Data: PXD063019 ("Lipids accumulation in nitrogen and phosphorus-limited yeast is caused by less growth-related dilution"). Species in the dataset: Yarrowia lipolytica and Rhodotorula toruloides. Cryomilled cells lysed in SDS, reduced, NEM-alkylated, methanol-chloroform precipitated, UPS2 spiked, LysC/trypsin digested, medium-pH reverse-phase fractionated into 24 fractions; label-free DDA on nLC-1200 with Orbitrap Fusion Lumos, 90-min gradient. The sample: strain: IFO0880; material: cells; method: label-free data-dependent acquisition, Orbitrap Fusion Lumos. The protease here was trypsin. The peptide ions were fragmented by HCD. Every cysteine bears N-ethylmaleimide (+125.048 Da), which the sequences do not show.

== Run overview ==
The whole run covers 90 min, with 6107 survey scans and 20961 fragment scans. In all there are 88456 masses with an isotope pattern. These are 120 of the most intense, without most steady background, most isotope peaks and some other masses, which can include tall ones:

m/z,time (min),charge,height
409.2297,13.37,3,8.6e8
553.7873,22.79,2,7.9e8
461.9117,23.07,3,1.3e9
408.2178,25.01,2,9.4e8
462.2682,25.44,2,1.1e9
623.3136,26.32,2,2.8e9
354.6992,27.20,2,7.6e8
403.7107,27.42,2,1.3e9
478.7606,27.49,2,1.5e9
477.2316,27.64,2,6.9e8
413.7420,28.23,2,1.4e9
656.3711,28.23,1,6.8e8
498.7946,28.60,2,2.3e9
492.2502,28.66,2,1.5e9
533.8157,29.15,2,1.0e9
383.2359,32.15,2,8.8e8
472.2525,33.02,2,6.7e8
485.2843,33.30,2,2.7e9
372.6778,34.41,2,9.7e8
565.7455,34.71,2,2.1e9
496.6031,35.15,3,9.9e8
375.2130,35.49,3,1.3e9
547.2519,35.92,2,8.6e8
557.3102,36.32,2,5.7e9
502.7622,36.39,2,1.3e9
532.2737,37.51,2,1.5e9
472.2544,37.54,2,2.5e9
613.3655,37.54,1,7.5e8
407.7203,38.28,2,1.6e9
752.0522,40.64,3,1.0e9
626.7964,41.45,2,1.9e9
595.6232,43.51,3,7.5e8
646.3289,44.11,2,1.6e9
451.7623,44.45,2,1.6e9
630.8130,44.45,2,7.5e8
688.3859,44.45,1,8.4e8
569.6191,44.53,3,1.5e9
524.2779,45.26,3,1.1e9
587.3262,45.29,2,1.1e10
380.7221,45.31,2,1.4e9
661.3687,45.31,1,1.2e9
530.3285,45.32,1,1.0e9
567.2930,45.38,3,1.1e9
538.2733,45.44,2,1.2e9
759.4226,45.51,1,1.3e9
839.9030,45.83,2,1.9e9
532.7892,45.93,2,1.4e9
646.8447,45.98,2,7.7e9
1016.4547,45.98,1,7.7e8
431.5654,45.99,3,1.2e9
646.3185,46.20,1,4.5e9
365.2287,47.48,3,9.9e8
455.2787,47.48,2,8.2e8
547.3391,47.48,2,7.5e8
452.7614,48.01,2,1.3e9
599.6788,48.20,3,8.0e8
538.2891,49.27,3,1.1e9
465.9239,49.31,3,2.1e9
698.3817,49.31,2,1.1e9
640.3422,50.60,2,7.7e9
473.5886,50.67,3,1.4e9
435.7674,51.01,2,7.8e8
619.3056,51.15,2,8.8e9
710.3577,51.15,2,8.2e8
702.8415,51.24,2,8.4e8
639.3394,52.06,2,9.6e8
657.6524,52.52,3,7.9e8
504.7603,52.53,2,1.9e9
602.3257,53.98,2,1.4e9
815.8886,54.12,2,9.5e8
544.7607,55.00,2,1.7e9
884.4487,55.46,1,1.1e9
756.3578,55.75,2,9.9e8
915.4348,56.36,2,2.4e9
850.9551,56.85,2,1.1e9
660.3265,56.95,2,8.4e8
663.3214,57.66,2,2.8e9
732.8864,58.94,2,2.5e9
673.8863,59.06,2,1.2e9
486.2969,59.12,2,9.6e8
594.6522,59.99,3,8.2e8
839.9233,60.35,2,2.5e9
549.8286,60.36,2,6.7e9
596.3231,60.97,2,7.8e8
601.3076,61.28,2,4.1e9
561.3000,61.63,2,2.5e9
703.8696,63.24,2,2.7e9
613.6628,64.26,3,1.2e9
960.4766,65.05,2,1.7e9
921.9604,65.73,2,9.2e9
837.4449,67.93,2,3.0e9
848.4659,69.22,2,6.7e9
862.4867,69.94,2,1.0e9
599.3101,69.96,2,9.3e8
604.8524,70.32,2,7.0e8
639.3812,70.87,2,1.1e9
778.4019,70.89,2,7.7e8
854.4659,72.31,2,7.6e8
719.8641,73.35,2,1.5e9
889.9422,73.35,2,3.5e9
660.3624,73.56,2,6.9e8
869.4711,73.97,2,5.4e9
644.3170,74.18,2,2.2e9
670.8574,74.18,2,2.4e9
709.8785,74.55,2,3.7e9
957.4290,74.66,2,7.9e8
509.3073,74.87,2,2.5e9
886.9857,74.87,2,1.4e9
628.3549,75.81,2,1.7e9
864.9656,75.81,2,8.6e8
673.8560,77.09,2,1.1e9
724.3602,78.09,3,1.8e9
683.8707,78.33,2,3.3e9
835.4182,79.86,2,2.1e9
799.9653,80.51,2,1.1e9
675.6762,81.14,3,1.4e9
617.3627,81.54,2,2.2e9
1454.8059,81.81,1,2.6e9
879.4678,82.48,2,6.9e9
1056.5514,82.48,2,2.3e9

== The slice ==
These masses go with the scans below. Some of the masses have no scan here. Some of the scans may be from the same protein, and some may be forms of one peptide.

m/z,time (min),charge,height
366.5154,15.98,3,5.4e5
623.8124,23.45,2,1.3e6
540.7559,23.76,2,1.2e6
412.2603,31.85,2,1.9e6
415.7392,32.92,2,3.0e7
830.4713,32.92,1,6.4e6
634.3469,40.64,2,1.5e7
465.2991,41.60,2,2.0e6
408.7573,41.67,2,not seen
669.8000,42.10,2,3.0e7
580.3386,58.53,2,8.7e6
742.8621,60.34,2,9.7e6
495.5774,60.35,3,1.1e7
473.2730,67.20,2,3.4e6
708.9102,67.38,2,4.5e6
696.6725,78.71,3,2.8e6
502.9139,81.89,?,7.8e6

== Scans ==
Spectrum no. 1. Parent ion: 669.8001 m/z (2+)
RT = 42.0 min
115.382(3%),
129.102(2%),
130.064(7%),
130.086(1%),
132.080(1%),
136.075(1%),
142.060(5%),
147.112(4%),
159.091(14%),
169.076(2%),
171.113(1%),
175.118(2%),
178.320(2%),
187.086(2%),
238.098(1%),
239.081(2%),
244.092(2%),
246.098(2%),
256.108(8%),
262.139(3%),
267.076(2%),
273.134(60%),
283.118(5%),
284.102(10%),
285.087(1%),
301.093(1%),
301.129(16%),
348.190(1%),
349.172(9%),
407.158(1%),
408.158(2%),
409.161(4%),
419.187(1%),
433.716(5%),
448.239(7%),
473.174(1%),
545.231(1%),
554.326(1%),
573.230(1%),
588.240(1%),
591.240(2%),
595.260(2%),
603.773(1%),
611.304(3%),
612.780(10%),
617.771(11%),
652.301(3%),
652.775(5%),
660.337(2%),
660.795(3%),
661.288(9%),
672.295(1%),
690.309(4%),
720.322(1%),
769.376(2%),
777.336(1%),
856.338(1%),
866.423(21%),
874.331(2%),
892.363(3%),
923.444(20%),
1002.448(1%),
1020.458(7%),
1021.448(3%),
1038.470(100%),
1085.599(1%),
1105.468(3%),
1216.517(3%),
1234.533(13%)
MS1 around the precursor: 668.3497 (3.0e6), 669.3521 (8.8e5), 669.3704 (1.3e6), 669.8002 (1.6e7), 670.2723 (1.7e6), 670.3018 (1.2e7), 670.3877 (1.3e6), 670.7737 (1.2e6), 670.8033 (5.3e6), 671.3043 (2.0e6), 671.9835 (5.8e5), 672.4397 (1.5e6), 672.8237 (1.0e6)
Leading candidate: NWN(deam)GPTGYVSDK, secure
Peak identities: 1038.470 -> y10; 273.134 -> a2; 866.423 -> y8; 923.444 -> y9; 301.129 -> b2; 159.091 -> imm(W); 612.780 -> y11++; 284.102 -> b2-NH3; 349.172 -> y3; 661.288 -> parent-NH3++; 448.239 -> y4; 1020.458 -> y10-H2O; 433.716 -> y8++; 283.118 -> b2-H2O; 147.112 -> y1; 1021.448 -> y10-NH3; 611.304 -> y5; 262.139 -> y2; 660.795 -> parent-H2O++; 769.376 -> y7; 129.102 -> y1-H2O; 874.331 -> b8-NH3; 473.174 -> b4; 136.075 -> imm(Y); 603.773 -> y11-H2O++; 130.086 -> y1-NH3

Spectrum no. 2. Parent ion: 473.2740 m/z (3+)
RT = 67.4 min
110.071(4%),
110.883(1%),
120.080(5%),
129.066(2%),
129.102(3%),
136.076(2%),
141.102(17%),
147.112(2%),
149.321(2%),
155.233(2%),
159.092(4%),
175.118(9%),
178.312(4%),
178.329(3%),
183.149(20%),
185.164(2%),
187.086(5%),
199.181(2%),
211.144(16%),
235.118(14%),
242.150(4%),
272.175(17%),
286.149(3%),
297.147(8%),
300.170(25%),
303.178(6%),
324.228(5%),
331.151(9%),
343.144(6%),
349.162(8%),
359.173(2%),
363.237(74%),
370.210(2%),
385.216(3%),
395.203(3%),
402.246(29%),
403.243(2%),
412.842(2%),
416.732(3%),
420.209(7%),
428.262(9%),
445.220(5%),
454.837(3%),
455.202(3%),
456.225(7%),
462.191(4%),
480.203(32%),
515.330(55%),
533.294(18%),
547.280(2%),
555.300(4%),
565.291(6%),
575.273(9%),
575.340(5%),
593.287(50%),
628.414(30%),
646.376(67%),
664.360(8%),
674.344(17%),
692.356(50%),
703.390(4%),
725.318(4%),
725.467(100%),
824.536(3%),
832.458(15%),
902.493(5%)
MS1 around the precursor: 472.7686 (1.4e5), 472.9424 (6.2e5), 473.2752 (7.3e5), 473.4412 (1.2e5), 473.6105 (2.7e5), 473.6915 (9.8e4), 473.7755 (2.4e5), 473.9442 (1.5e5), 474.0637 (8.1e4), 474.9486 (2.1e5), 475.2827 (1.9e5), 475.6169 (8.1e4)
Leading candidate: HPNMLVPLIVQR as its M+1 isotope, probable
Peak identities: 725.467 -> y6; 363.237 -> y6++; 515.330 -> y4; 692.356 -> b6; 593.287 -> b5; 480.203 -> b4; 628.414 -> y5; 402.246 -> y3; 183.149 -> internal PL-CO; 674.344 -> b6-H2O; 211.144 -> internal PL; 235.118 -> b2; 331.151 -> b3-H2O; 575.273 -> b5-H2O; 175.118 -> y1; 297.147 -> b5++; 349.162 -> b3; 664.360 -> a6; 456.225 -> internal PNML; 303.178 -> y2; 565.291 -> a5; 343.144 -> internal PNM; 902.493 -> b8; 324.228 -> internal PLI; 555.300 -> internal PNMLV; 110.071 -> imm(H); 462.191 -> b4-H2O; 286.149 -> y2-NH3; 824.536 -> y7; 385.216 -> y3-NH3; 395.203 -> b7++; 359.173 -> internal NML

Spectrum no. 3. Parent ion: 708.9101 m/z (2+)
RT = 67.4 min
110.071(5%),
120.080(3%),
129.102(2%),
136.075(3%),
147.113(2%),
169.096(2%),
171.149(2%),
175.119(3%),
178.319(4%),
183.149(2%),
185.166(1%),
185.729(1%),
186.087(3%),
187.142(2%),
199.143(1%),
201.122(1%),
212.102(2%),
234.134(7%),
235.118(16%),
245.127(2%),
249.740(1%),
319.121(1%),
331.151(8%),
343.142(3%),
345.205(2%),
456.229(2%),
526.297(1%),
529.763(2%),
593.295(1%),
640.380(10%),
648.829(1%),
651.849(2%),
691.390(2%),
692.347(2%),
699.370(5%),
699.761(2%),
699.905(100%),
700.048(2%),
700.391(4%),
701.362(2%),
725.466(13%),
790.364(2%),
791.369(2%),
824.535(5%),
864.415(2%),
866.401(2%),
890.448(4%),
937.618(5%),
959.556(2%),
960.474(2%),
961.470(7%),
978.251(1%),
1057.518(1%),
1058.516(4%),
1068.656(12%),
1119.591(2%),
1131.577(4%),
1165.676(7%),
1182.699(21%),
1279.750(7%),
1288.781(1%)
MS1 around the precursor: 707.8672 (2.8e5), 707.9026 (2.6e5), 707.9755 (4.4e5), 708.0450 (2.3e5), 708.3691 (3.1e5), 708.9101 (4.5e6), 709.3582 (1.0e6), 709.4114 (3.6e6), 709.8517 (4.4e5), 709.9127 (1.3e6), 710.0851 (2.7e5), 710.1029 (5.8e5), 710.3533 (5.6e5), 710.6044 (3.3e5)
Leading candidate: HPNMLVPLIVQR, secure
Peak identities: 699.905 -> parent-H2O++; 1182.699 -> y10; 235.118 -> b2; 725.466 -> y6; 1068.656 -> y9; 640.380 -> y11++; 331.151 -> b3-H2O; 1165.676 -> y10-NH3; 1279.750 -> y11; 110.071 -> imm(H); 824.535 -> y7; 937.618 -> y8; 700.391 -> parent-NH3++; 175.119 -> y1; 343.142 -> internal PNM; 456.229 -> internal PNML; 212.102 -> internal PN; 692.347 -> b6

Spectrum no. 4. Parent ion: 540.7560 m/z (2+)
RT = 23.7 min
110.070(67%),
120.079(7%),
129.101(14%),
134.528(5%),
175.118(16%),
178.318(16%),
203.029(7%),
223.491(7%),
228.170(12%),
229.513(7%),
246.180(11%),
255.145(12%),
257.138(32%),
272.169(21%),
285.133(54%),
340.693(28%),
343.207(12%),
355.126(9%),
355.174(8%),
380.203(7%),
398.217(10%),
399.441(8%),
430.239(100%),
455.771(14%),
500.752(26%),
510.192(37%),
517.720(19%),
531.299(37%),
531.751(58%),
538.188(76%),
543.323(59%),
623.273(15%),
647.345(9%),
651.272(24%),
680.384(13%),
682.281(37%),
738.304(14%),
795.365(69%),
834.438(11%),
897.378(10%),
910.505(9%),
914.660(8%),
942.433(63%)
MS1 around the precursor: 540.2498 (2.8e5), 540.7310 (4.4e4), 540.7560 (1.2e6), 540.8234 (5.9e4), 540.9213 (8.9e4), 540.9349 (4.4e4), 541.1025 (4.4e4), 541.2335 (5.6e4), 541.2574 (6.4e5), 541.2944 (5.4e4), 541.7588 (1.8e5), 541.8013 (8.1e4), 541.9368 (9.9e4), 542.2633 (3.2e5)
Leading candidate: (pyro)-QSSDHISAPR, secure
Peak identities: 430.239 -> y4; 538.188 -> b5; 110.070 -> imm(H); 543.323 -> y5; 531.751 -> parent-H2O++; 510.192 -> a5; 340.693 -> y6++; 651.272 -> b6; 272.169 -> y2; 175.118 -> y1; 623.273 -> a6; 738.304 -> b7; 680.384 -> y6; 255.145 -> y2-NH3; 343.207 -> y3

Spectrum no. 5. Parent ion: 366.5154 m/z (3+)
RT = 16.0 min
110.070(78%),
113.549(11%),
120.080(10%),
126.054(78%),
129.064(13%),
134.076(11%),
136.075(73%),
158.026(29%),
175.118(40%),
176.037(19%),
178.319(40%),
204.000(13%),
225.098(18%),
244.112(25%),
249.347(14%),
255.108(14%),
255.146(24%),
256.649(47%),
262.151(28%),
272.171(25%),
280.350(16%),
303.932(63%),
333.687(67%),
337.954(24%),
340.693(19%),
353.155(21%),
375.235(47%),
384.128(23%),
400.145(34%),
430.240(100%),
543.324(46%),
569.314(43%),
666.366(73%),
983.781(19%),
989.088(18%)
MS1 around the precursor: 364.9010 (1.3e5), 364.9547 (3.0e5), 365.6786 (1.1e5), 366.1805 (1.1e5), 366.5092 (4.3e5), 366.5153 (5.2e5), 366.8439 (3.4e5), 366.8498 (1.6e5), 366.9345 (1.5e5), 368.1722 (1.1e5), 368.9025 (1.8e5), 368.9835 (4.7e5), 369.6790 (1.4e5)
Relative to scan 4, this peptide measures about 17.03 Da heavier. The peaks in common include that scan's y1, y2, y4, y5 and y6++.
Leading candidate: QSSDHISAPR, secure
Peak identities: 430.240 -> y4; 110.070 -> imm(H); 543.324 -> y5; 175.118 -> y1; 400.145 -> b4-H2O; 272.171 -> y2; 255.146 -> y2-NH3; 340.693 -> y6++

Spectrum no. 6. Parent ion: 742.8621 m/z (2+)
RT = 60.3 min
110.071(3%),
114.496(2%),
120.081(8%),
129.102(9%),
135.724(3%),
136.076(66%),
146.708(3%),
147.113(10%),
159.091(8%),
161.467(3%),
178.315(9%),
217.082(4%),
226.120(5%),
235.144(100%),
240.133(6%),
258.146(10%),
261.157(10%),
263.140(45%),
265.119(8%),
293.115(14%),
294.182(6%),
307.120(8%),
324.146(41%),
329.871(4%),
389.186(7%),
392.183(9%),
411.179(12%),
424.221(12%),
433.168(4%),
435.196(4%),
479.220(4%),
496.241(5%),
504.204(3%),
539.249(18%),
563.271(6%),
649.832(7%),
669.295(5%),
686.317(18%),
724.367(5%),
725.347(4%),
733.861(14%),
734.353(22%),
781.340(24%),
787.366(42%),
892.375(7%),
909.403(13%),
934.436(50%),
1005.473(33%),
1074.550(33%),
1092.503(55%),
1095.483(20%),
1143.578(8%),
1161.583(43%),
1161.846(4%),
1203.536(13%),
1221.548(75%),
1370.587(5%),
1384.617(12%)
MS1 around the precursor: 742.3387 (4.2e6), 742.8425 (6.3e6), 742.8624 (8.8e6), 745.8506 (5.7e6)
Leading candidate: WHSPMLDDISGVK, probable
Peak identities: 1221.548 -> b11-H2O; 1161.583 -> y11; 324.146 -> b2; 1074.550 -> y10; 734.353 -> parent-NH3++; 1095.483 -> b9; 539.249 -> b9-H2O++; 733.861 -> parent-H2O++; 411.179 -> b3; 258.146 -> internal ISG; 147.113 -> y1; 129.102 -> y1-H2O; 159.091 -> imm(W); 1143.578 -> y11-H2O; 649.832 -> y12++; 240.133 -> internal ISG-H2O; 110.071 -> imm(H)

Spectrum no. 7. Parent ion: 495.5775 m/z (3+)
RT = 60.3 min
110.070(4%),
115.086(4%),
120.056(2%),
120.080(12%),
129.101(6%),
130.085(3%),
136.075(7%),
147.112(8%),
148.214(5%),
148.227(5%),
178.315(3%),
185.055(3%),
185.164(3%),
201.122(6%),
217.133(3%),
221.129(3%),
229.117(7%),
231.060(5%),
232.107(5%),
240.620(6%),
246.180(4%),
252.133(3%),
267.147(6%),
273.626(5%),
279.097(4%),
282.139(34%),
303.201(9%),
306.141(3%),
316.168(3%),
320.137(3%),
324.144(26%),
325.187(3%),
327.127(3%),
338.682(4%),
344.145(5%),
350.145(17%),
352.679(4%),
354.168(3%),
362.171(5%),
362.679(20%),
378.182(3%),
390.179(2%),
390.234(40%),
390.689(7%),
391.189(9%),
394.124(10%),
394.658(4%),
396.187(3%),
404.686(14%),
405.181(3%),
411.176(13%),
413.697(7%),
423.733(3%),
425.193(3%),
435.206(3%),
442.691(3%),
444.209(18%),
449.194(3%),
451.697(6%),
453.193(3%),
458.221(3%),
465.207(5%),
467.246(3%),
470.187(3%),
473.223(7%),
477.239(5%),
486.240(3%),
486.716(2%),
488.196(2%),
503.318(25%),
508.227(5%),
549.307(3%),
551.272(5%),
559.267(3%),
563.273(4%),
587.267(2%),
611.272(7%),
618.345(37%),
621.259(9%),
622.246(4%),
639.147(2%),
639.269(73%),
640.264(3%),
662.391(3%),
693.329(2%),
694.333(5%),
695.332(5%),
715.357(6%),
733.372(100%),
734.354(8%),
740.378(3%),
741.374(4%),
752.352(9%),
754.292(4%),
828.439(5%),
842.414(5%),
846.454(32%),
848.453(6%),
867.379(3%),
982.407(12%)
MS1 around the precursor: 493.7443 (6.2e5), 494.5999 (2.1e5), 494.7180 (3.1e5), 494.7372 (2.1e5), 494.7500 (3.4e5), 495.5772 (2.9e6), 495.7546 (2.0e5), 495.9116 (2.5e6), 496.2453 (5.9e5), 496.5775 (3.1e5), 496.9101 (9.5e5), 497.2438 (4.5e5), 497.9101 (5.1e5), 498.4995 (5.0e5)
Same neutral mass as scan 6, at another charge and at about the same time. The peaks in common include scan 6's b2, b3 and y1.
Leading candidate: WHSPMLDDISGVK, secure
Peak identities: 733.372 -> y7; 639.269 -> b5; 390.234 -> y4; 618.345 -> y6; 846.454 -> y8; 324.144 -> b2; 503.318 -> y5; 411.176 -> b3; 982.407 -> b8; 303.201 -> y3; 621.259 -> b5-H2O; 752.352 -> b6; 147.112 -> y1; 229.117 -> internal LD; 611.272 -> b11-H2O++; 129.101 -> y1-H2O; 715.357 -> y7-H2O; 201.122 -> internal IS; 231.060 -> internal DD; 508.227 -> b4; 344.145 -> internal LDD; 828.439 -> y8-H2O; 110.070 -> imm(H); 246.180 -> y2; 130.085 -> y1-NH3; 867.379 -> b7; 423.733 -> y8++; 453.193 -> internal HSPM; 320.137 -> b5++; 425.193 -> b7-H2O++

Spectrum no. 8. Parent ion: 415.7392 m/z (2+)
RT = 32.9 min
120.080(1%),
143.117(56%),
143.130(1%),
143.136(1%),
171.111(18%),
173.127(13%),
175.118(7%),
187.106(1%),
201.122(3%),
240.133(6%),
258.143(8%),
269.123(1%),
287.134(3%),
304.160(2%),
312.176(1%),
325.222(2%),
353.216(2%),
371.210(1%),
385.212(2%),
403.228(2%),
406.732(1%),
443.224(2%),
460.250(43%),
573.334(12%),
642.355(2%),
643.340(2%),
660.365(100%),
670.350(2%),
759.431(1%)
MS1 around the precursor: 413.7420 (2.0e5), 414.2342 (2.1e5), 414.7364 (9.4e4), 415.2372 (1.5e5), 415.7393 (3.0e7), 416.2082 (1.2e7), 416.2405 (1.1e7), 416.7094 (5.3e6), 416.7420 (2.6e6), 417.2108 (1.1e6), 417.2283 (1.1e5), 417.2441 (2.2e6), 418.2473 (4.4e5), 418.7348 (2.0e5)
Leading candidate: AVSIGVER, probable / AVSLGVER, outside chance
Leucine and isoleucine cannot be told apart here.
Peak identities, assuming the first: 660.365 -> y6; 143.117 -> a2; 460.250 -> y4; 171.111 -> b2; 173.127 -> internal SI-CO; 573.334 -> y5; 258.143 -> b3; 175.118 -> y1; 240.133 -> b3-H2O; 201.122 -> internal SI; 287.134 -> y2-NH3; 385.212 -> y3-H2O; 643.340 -> y6-NH3; 403.228 -> y3; 304.160 -> y2; 642.355 -> y6-H2O; 443.224 -> y4-NH3; 353.216 -> b4-H2O; 759.431 -> y7; 187.106 -> internal VS; 371.210 -> y7-H2O++; 406.732 -> parent-H2O++

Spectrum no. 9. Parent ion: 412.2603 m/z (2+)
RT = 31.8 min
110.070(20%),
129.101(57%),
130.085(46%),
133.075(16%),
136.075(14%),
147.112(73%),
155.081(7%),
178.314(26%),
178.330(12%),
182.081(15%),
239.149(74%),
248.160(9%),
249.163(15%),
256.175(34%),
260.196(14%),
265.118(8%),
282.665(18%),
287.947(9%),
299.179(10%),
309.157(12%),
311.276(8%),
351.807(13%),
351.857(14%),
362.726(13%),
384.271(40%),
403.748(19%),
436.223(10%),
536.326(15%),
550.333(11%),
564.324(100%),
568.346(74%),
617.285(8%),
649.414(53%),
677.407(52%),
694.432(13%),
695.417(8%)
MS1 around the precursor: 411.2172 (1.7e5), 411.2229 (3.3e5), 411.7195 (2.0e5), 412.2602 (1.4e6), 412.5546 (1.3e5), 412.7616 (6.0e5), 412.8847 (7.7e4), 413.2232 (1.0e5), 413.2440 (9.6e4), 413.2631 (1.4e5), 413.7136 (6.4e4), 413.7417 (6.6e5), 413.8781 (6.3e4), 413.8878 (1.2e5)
Leading candidate: none found

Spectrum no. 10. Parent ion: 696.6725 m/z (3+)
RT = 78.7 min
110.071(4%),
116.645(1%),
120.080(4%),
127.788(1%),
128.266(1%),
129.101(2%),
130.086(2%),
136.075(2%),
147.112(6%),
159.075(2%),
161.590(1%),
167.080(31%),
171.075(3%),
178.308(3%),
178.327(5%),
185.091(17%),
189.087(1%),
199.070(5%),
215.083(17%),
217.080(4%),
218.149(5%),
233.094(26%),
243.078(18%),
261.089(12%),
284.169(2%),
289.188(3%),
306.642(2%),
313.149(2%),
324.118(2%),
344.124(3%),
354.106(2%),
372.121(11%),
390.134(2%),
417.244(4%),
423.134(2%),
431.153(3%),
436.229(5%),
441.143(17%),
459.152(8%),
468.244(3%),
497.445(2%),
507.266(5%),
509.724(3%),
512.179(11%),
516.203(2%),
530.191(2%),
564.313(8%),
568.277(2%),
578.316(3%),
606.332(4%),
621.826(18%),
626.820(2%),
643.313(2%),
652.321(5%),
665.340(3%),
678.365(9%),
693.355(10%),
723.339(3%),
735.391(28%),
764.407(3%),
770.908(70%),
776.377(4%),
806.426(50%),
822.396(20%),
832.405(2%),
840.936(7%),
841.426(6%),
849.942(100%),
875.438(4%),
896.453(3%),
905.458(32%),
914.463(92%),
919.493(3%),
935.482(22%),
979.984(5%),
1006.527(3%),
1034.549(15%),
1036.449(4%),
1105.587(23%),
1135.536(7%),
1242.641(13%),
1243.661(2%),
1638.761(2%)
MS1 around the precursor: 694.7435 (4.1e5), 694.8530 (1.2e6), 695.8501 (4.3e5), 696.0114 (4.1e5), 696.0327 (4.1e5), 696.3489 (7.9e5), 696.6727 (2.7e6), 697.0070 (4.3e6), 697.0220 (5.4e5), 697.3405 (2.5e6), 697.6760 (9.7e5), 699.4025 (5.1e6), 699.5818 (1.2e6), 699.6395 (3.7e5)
Leading candidate: EMESAANLHAVLEEFQAAK, secure
Peak identities: 849.942 -> y16++; 914.463 -> y17++; 770.908 -> y14++; 806.426 -> y15++; 905.458 -> y17-H2O++; 735.391 -> y13++; 233.094 -> a2; 1105.587 -> y10; 935.482 -> y8; 822.396 -> y7; 243.078 -> b2-H2O; 621.826 -> y11++; 1034.549 -> y9; 1242.641 -> y11; 261.089 -> b2; 372.121 -> b3-H2O; 693.355 -> y6; 678.365 -> y12++; 459.152 -> b4-H2O; 564.313 -> y5; 840.936 -> y16-H2O++; 841.426 -> y16-NH3++; 147.112 -> y1; 199.070 -> internal ES-H2O; 218.149 -> y2; 979.984 -> y18++; 436.229 -> internal ANLH; 217.080 -> internal ES; 417.244 -> y4; 1036.449 -> b10-H2O; 120.080 -> imm(F); 110.071 -> imm(H); 289.188 -> y3; 468.244 -> y8++; 390.134 -> b3; 530.191 -> b5-H2O; 129.101 -> y1-H2O; 130.086 -> y1-NH3; 159.075 -> internal SA; 189.087 -> internal ES-CO

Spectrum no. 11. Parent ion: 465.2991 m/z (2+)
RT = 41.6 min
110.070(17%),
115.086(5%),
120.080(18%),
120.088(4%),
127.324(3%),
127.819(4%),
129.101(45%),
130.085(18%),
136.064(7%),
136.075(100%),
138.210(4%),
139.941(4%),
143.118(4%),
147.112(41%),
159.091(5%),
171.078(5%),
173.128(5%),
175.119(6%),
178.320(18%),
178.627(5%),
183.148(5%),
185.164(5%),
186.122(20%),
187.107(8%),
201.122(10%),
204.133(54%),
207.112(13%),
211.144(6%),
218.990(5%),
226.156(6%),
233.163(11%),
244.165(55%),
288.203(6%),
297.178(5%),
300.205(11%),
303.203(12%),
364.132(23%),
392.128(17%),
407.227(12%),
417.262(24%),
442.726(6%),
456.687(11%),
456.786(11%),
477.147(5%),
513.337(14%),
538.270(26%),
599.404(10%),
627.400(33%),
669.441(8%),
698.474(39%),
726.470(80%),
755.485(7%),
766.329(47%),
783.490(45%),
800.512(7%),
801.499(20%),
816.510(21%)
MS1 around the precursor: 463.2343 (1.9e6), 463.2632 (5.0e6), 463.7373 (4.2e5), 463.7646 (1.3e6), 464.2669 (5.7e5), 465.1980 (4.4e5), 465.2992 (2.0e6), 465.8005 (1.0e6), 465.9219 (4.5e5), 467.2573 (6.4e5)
Leading candidate: LFRPLVGK, secure
Peak identities: 726.470 -> b6; 204.133 -> y2; 783.490 -> b7; 129.101 -> y1-H2O; 147.112 -> y1; 698.474 -> a6; 627.400 -> b5; 417.262 -> b3; 816.510 -> y7; 186.122 -> y2-H2O; 120.080 -> imm(F); 130.085 -> y1-NH3; 513.337 -> y5; 303.203 -> y3; 456.786 -> parent-NH3++; 233.163 -> a2; 599.404 -> a5; 669.441 -> y6; 187.107 -> y2-NH3

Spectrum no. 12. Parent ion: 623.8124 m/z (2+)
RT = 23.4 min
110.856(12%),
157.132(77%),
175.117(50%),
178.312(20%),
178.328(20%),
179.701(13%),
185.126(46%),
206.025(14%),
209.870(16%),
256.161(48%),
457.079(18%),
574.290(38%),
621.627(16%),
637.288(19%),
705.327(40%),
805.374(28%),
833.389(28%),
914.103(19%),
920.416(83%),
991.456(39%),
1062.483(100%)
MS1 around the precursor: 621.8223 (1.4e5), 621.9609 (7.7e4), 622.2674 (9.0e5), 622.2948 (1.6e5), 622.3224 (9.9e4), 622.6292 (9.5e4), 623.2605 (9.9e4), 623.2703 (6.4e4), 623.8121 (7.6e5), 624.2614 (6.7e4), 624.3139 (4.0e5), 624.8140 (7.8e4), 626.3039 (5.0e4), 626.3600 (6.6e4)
Leading candidate: AIAASQMAQNGGK, secure
Peak identities: 1062.483 -> y11; 920.416 -> y9; 157.132 -> a2; 256.161 -> b3; 185.126 -> b2; 705.327 -> y7; 991.456 -> y10; 574.290 -> y6; 833.389 -> y8

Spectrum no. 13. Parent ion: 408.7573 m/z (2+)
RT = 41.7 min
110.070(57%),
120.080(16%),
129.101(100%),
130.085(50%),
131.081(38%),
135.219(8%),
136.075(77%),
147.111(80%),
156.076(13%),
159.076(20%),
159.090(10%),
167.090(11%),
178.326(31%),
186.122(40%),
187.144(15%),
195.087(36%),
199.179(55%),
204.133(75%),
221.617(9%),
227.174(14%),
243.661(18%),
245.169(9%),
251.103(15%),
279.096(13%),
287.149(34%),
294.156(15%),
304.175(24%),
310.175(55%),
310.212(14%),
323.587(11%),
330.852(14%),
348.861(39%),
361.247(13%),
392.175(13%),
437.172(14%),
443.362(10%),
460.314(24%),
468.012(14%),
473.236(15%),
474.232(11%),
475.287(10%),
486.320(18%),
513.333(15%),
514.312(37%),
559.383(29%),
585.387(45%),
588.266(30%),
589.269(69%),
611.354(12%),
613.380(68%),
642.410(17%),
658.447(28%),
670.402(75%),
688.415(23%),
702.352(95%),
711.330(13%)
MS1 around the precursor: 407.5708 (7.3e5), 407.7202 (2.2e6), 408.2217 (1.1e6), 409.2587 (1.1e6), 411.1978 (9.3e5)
Against scan 11, this peptide measures about 113.08 Da lighter. Recurring here: scan 11's y1, y2 and y5. Shifted by that mass: that scan's b3 to 304.175 (b2 here), b5 to 514.312 (b4 here), b6 to 613.380 (b5 here), b7 to 670.402 (b6 here).
Leading candidate: FRPLVGK, probable
Peak identities: 129.101 -> y1-H2O; 147.111 -> y1; 670.402 -> b6; 204.133 -> y2; 613.380 -> b5; 130.085 -> y1-NH3; 585.387 -> a5; 186.122 -> y2-H2O; 514.312 -> b4; 287.149 -> b2-NH3; 304.175 -> b2; 642.410 -> a6; 120.080 -> imm(F); 513.333 -> y5; 310.212 -> internal PLV

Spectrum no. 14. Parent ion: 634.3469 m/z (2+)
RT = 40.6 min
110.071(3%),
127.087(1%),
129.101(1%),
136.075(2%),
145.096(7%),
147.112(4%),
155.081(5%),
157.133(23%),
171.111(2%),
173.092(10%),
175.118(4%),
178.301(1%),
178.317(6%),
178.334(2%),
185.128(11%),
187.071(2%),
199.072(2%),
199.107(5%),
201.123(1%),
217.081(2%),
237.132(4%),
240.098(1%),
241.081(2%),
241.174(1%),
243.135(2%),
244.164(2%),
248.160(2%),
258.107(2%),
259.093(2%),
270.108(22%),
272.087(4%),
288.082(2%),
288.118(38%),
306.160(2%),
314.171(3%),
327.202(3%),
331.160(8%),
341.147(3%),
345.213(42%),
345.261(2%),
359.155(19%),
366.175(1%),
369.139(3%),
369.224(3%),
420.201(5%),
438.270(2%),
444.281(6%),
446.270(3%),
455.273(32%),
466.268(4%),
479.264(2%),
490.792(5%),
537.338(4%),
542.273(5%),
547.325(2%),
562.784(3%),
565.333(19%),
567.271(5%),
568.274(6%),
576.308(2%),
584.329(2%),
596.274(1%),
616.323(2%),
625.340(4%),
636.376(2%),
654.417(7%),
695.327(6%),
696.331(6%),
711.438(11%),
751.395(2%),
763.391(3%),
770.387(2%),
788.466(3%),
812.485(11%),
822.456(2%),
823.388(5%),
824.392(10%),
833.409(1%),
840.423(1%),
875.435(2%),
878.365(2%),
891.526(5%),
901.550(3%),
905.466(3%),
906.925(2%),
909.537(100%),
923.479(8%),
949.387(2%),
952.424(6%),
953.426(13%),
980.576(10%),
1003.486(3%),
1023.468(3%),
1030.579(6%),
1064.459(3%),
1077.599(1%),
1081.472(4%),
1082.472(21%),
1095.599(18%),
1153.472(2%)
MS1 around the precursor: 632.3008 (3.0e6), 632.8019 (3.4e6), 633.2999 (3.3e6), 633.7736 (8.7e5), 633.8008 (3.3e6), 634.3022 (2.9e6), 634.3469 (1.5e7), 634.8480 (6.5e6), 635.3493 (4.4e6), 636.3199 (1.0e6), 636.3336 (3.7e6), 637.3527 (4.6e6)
Leading candidate: ATDAPTGPIVPTK, secure
Peak identities: 909.537 -> y9; 345.213 -> y3; 288.118 -> b3; 455.273 -> y9++; 270.108 -> b3-H2O; 565.333 -> internal PTGPIV; 359.155 -> b4; 1095.599 -> y11; 812.485 -> y8; 711.438 -> y7; 173.092 -> b2; 980.576 -> y10; 923.479 -> b10; 331.160 -> a4; 145.096 -> a2; 654.417 -> y6; 444.281 -> y4; 155.081 -> b2-H2O; 490.792 -> y10++; 891.526 -> y9-H2O; 199.107 -> internal PT; 466.268 -> internal PTGPI; 147.112 -> y1; 625.340 -> parent-H2O++; 327.202 -> y3-H2O; 341.147 -> b4-H2O; 905.466 -> b10-H2O; 446.270 -> y9-H2O++; 248.160 -> y2; 171.111 -> internal PT-CO; 199.072 -> internal TD-H2O; 217.081 -> internal TD; 187.071 -> internal DA; 1077.599 -> y11-H2O; 129.101 -> y1-H2O
Probably co-isolated: AIEEQQFNMR/2 at m/z 633.30, with 175.118 -> y1; 185.128 -> b2; 306.160 -> y2; 314.171 -> b3; 420.201 -> y3; 567.271 -> y4; 695.327 -> y5; 823.388 -> y6; 952.424 -> y7; 1081.472 -> y8

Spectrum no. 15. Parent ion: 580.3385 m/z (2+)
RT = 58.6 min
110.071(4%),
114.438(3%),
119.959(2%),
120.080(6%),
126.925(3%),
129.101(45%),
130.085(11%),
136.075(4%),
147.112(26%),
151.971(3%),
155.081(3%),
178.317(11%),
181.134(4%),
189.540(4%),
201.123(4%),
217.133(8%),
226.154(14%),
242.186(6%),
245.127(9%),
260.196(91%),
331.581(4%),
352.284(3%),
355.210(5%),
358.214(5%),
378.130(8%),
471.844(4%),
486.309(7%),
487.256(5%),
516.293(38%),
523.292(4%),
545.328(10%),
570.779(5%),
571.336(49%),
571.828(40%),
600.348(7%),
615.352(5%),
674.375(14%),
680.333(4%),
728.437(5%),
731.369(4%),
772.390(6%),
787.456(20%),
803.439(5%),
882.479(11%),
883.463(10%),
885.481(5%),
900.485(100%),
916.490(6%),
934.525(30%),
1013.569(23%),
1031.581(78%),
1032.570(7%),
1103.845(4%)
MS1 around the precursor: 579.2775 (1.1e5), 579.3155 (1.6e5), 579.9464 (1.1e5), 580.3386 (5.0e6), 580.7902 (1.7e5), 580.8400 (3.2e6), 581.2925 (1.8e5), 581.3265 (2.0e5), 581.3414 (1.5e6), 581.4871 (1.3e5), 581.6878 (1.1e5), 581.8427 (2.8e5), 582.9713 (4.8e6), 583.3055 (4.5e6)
Leading candidate: KPFLEIGDIK, secure
Peak identities: 900.485 -> b8; 260.196 -> y2; 1031.581 -> y9; 571.336 -> parent-H2O++; 129.101 -> y1-H2O; 571.828 -> parent-NH3++; 516.293 -> y9++; 934.525 -> y8; 147.112 -> y1; 1013.569 -> b9; 787.456 -> y7; 226.154 -> b2; 674.375 -> y6; 130.085 -> y1-NH3; 882.479 -> b8-H2O; 545.328 -> y5; 883.463 -> b8-NH3; 245.127 -> internal PF; 217.133 -> internal PF-CO; 486.309 -> b4; 120.080 -> imm(F); 242.186 -> y2-H2O; 358.214 -> internal PFL; 728.437 -> b6; 355.210 -> b3-H2O; 615.352 -> b5; 487.256 -> internal PFLE

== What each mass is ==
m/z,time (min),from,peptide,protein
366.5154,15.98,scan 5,QSSDHISAPR,BY PROTMAP: gi|472584445|gb|EMS22039.1| Rho GTPase activation protein domain containing protein [Rhodosporidium toruloides NP11] (A0A0K3CRU9)
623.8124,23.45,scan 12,AIAASQMAQNGGK,Serine/threonine-protein phosphatase 2A activator (A0A0K3CGQ2)
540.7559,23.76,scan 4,(pyro)-QSSDHISAPR,BY PROTMAP: gi|472584445|gb|EMS22039.1| Rho GTPase activation protein domain containing protein [Rhodosporidium toruloides NP11] (A0A0K3CRU9)
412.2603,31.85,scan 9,no label,-
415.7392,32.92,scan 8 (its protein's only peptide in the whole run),AVSIGVER,Exosome complex component RRP45 (A0A2T0A7J8) (rests on one peptide)
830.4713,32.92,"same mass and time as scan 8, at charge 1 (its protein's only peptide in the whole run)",AVSIGVER,Exosome complex component RRP45 (A0A2T0A7J8) (rests on one peptide)
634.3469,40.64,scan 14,ATDAPTGPIVPTK,Serine/threonine-protein phosphatase 2A activator (A0A0K3CGQ2)
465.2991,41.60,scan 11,LFRPLVGK,Wax synthase domain-containing protein (A0A0K3CNE8)
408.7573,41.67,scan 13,FRPLVGK,Wax synthase domain-containing protein (A0A0K3CNE8)
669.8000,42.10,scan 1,NWN(deam)GPTGYVSDK,cytochrome-b5 reductase (A0A0K3CDE6)
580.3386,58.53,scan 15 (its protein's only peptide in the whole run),KPFLEIGDIK,BY PROTMAP: gi|472582406|gb|EMS20092.1| RNA recognition motif domain containing protein [Rhodosporidium toruloides NP11] gi|647402466|emb|CDR48722.1| RHTO0S19e03246g1_1 [Rhodosporidium toruloides] (A0A0K3CQ26) (rests on one peptide)
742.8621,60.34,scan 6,WHSPMLDDISGVK,Serine/threonine-protein phosphatase 2A activator (A0A0K3CGQ2)
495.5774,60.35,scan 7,WHSPMLDDISGVK,Serine/threonine-protein phosphatase 2A activator (A0A0K3CGQ2)
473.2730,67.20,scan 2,HPNMLVPLIVQR as its M+1 isotope,BY PROTMAP: gi|472584445|gb|EMS22039.1| Rho GTPase activation protein domain containing protein [Rhodosporidium toruloides NP11] (A0A0K3CRU9)
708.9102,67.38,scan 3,HPNMLVPLIVQR,BY PROTMAP: gi|472584445|gb|EMS22039.1| Rho GTPase activation protein domain containing protein [Rhodosporidium toruloides NP11] (A0A0K3CRU9)
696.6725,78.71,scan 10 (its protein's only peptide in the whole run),EMESAANLHAVLEEFQAAK,FGENESH: predicted gene_2.118 protein (A0A0K3C8A0) (rests on one peptide)
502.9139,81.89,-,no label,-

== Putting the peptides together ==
- Scans 2, 3, 4 and 5: 2 peptides of BY PROTMAP: gi|472584445|gb|EMS22039.1| Rho GTPase activation protein domain containing protein [Rhodosporidium toruloides NP11] (FGENESH: predicted gene_17.161, A0A0K3CRU9). These scans cover residues 423-434 and 616-625 of its 792 residues.
- Scans 6, 7, 12 and 14: 3 peptides of Serine/threonine-protein phosphatase 2A activator (FGENESH: predicted gene_3.643, A0A0K3CGQ2). These scans cover residues 2-14, 256-268 and 344-356 of its 374 residues.
- Scans 11 and 13: 2 peptides of Wax synthase domain-containing protein (FGENESH: predicted gene_12.238, A0A0K3CNE8). These scans cover residues 345-352 of its 493 residues.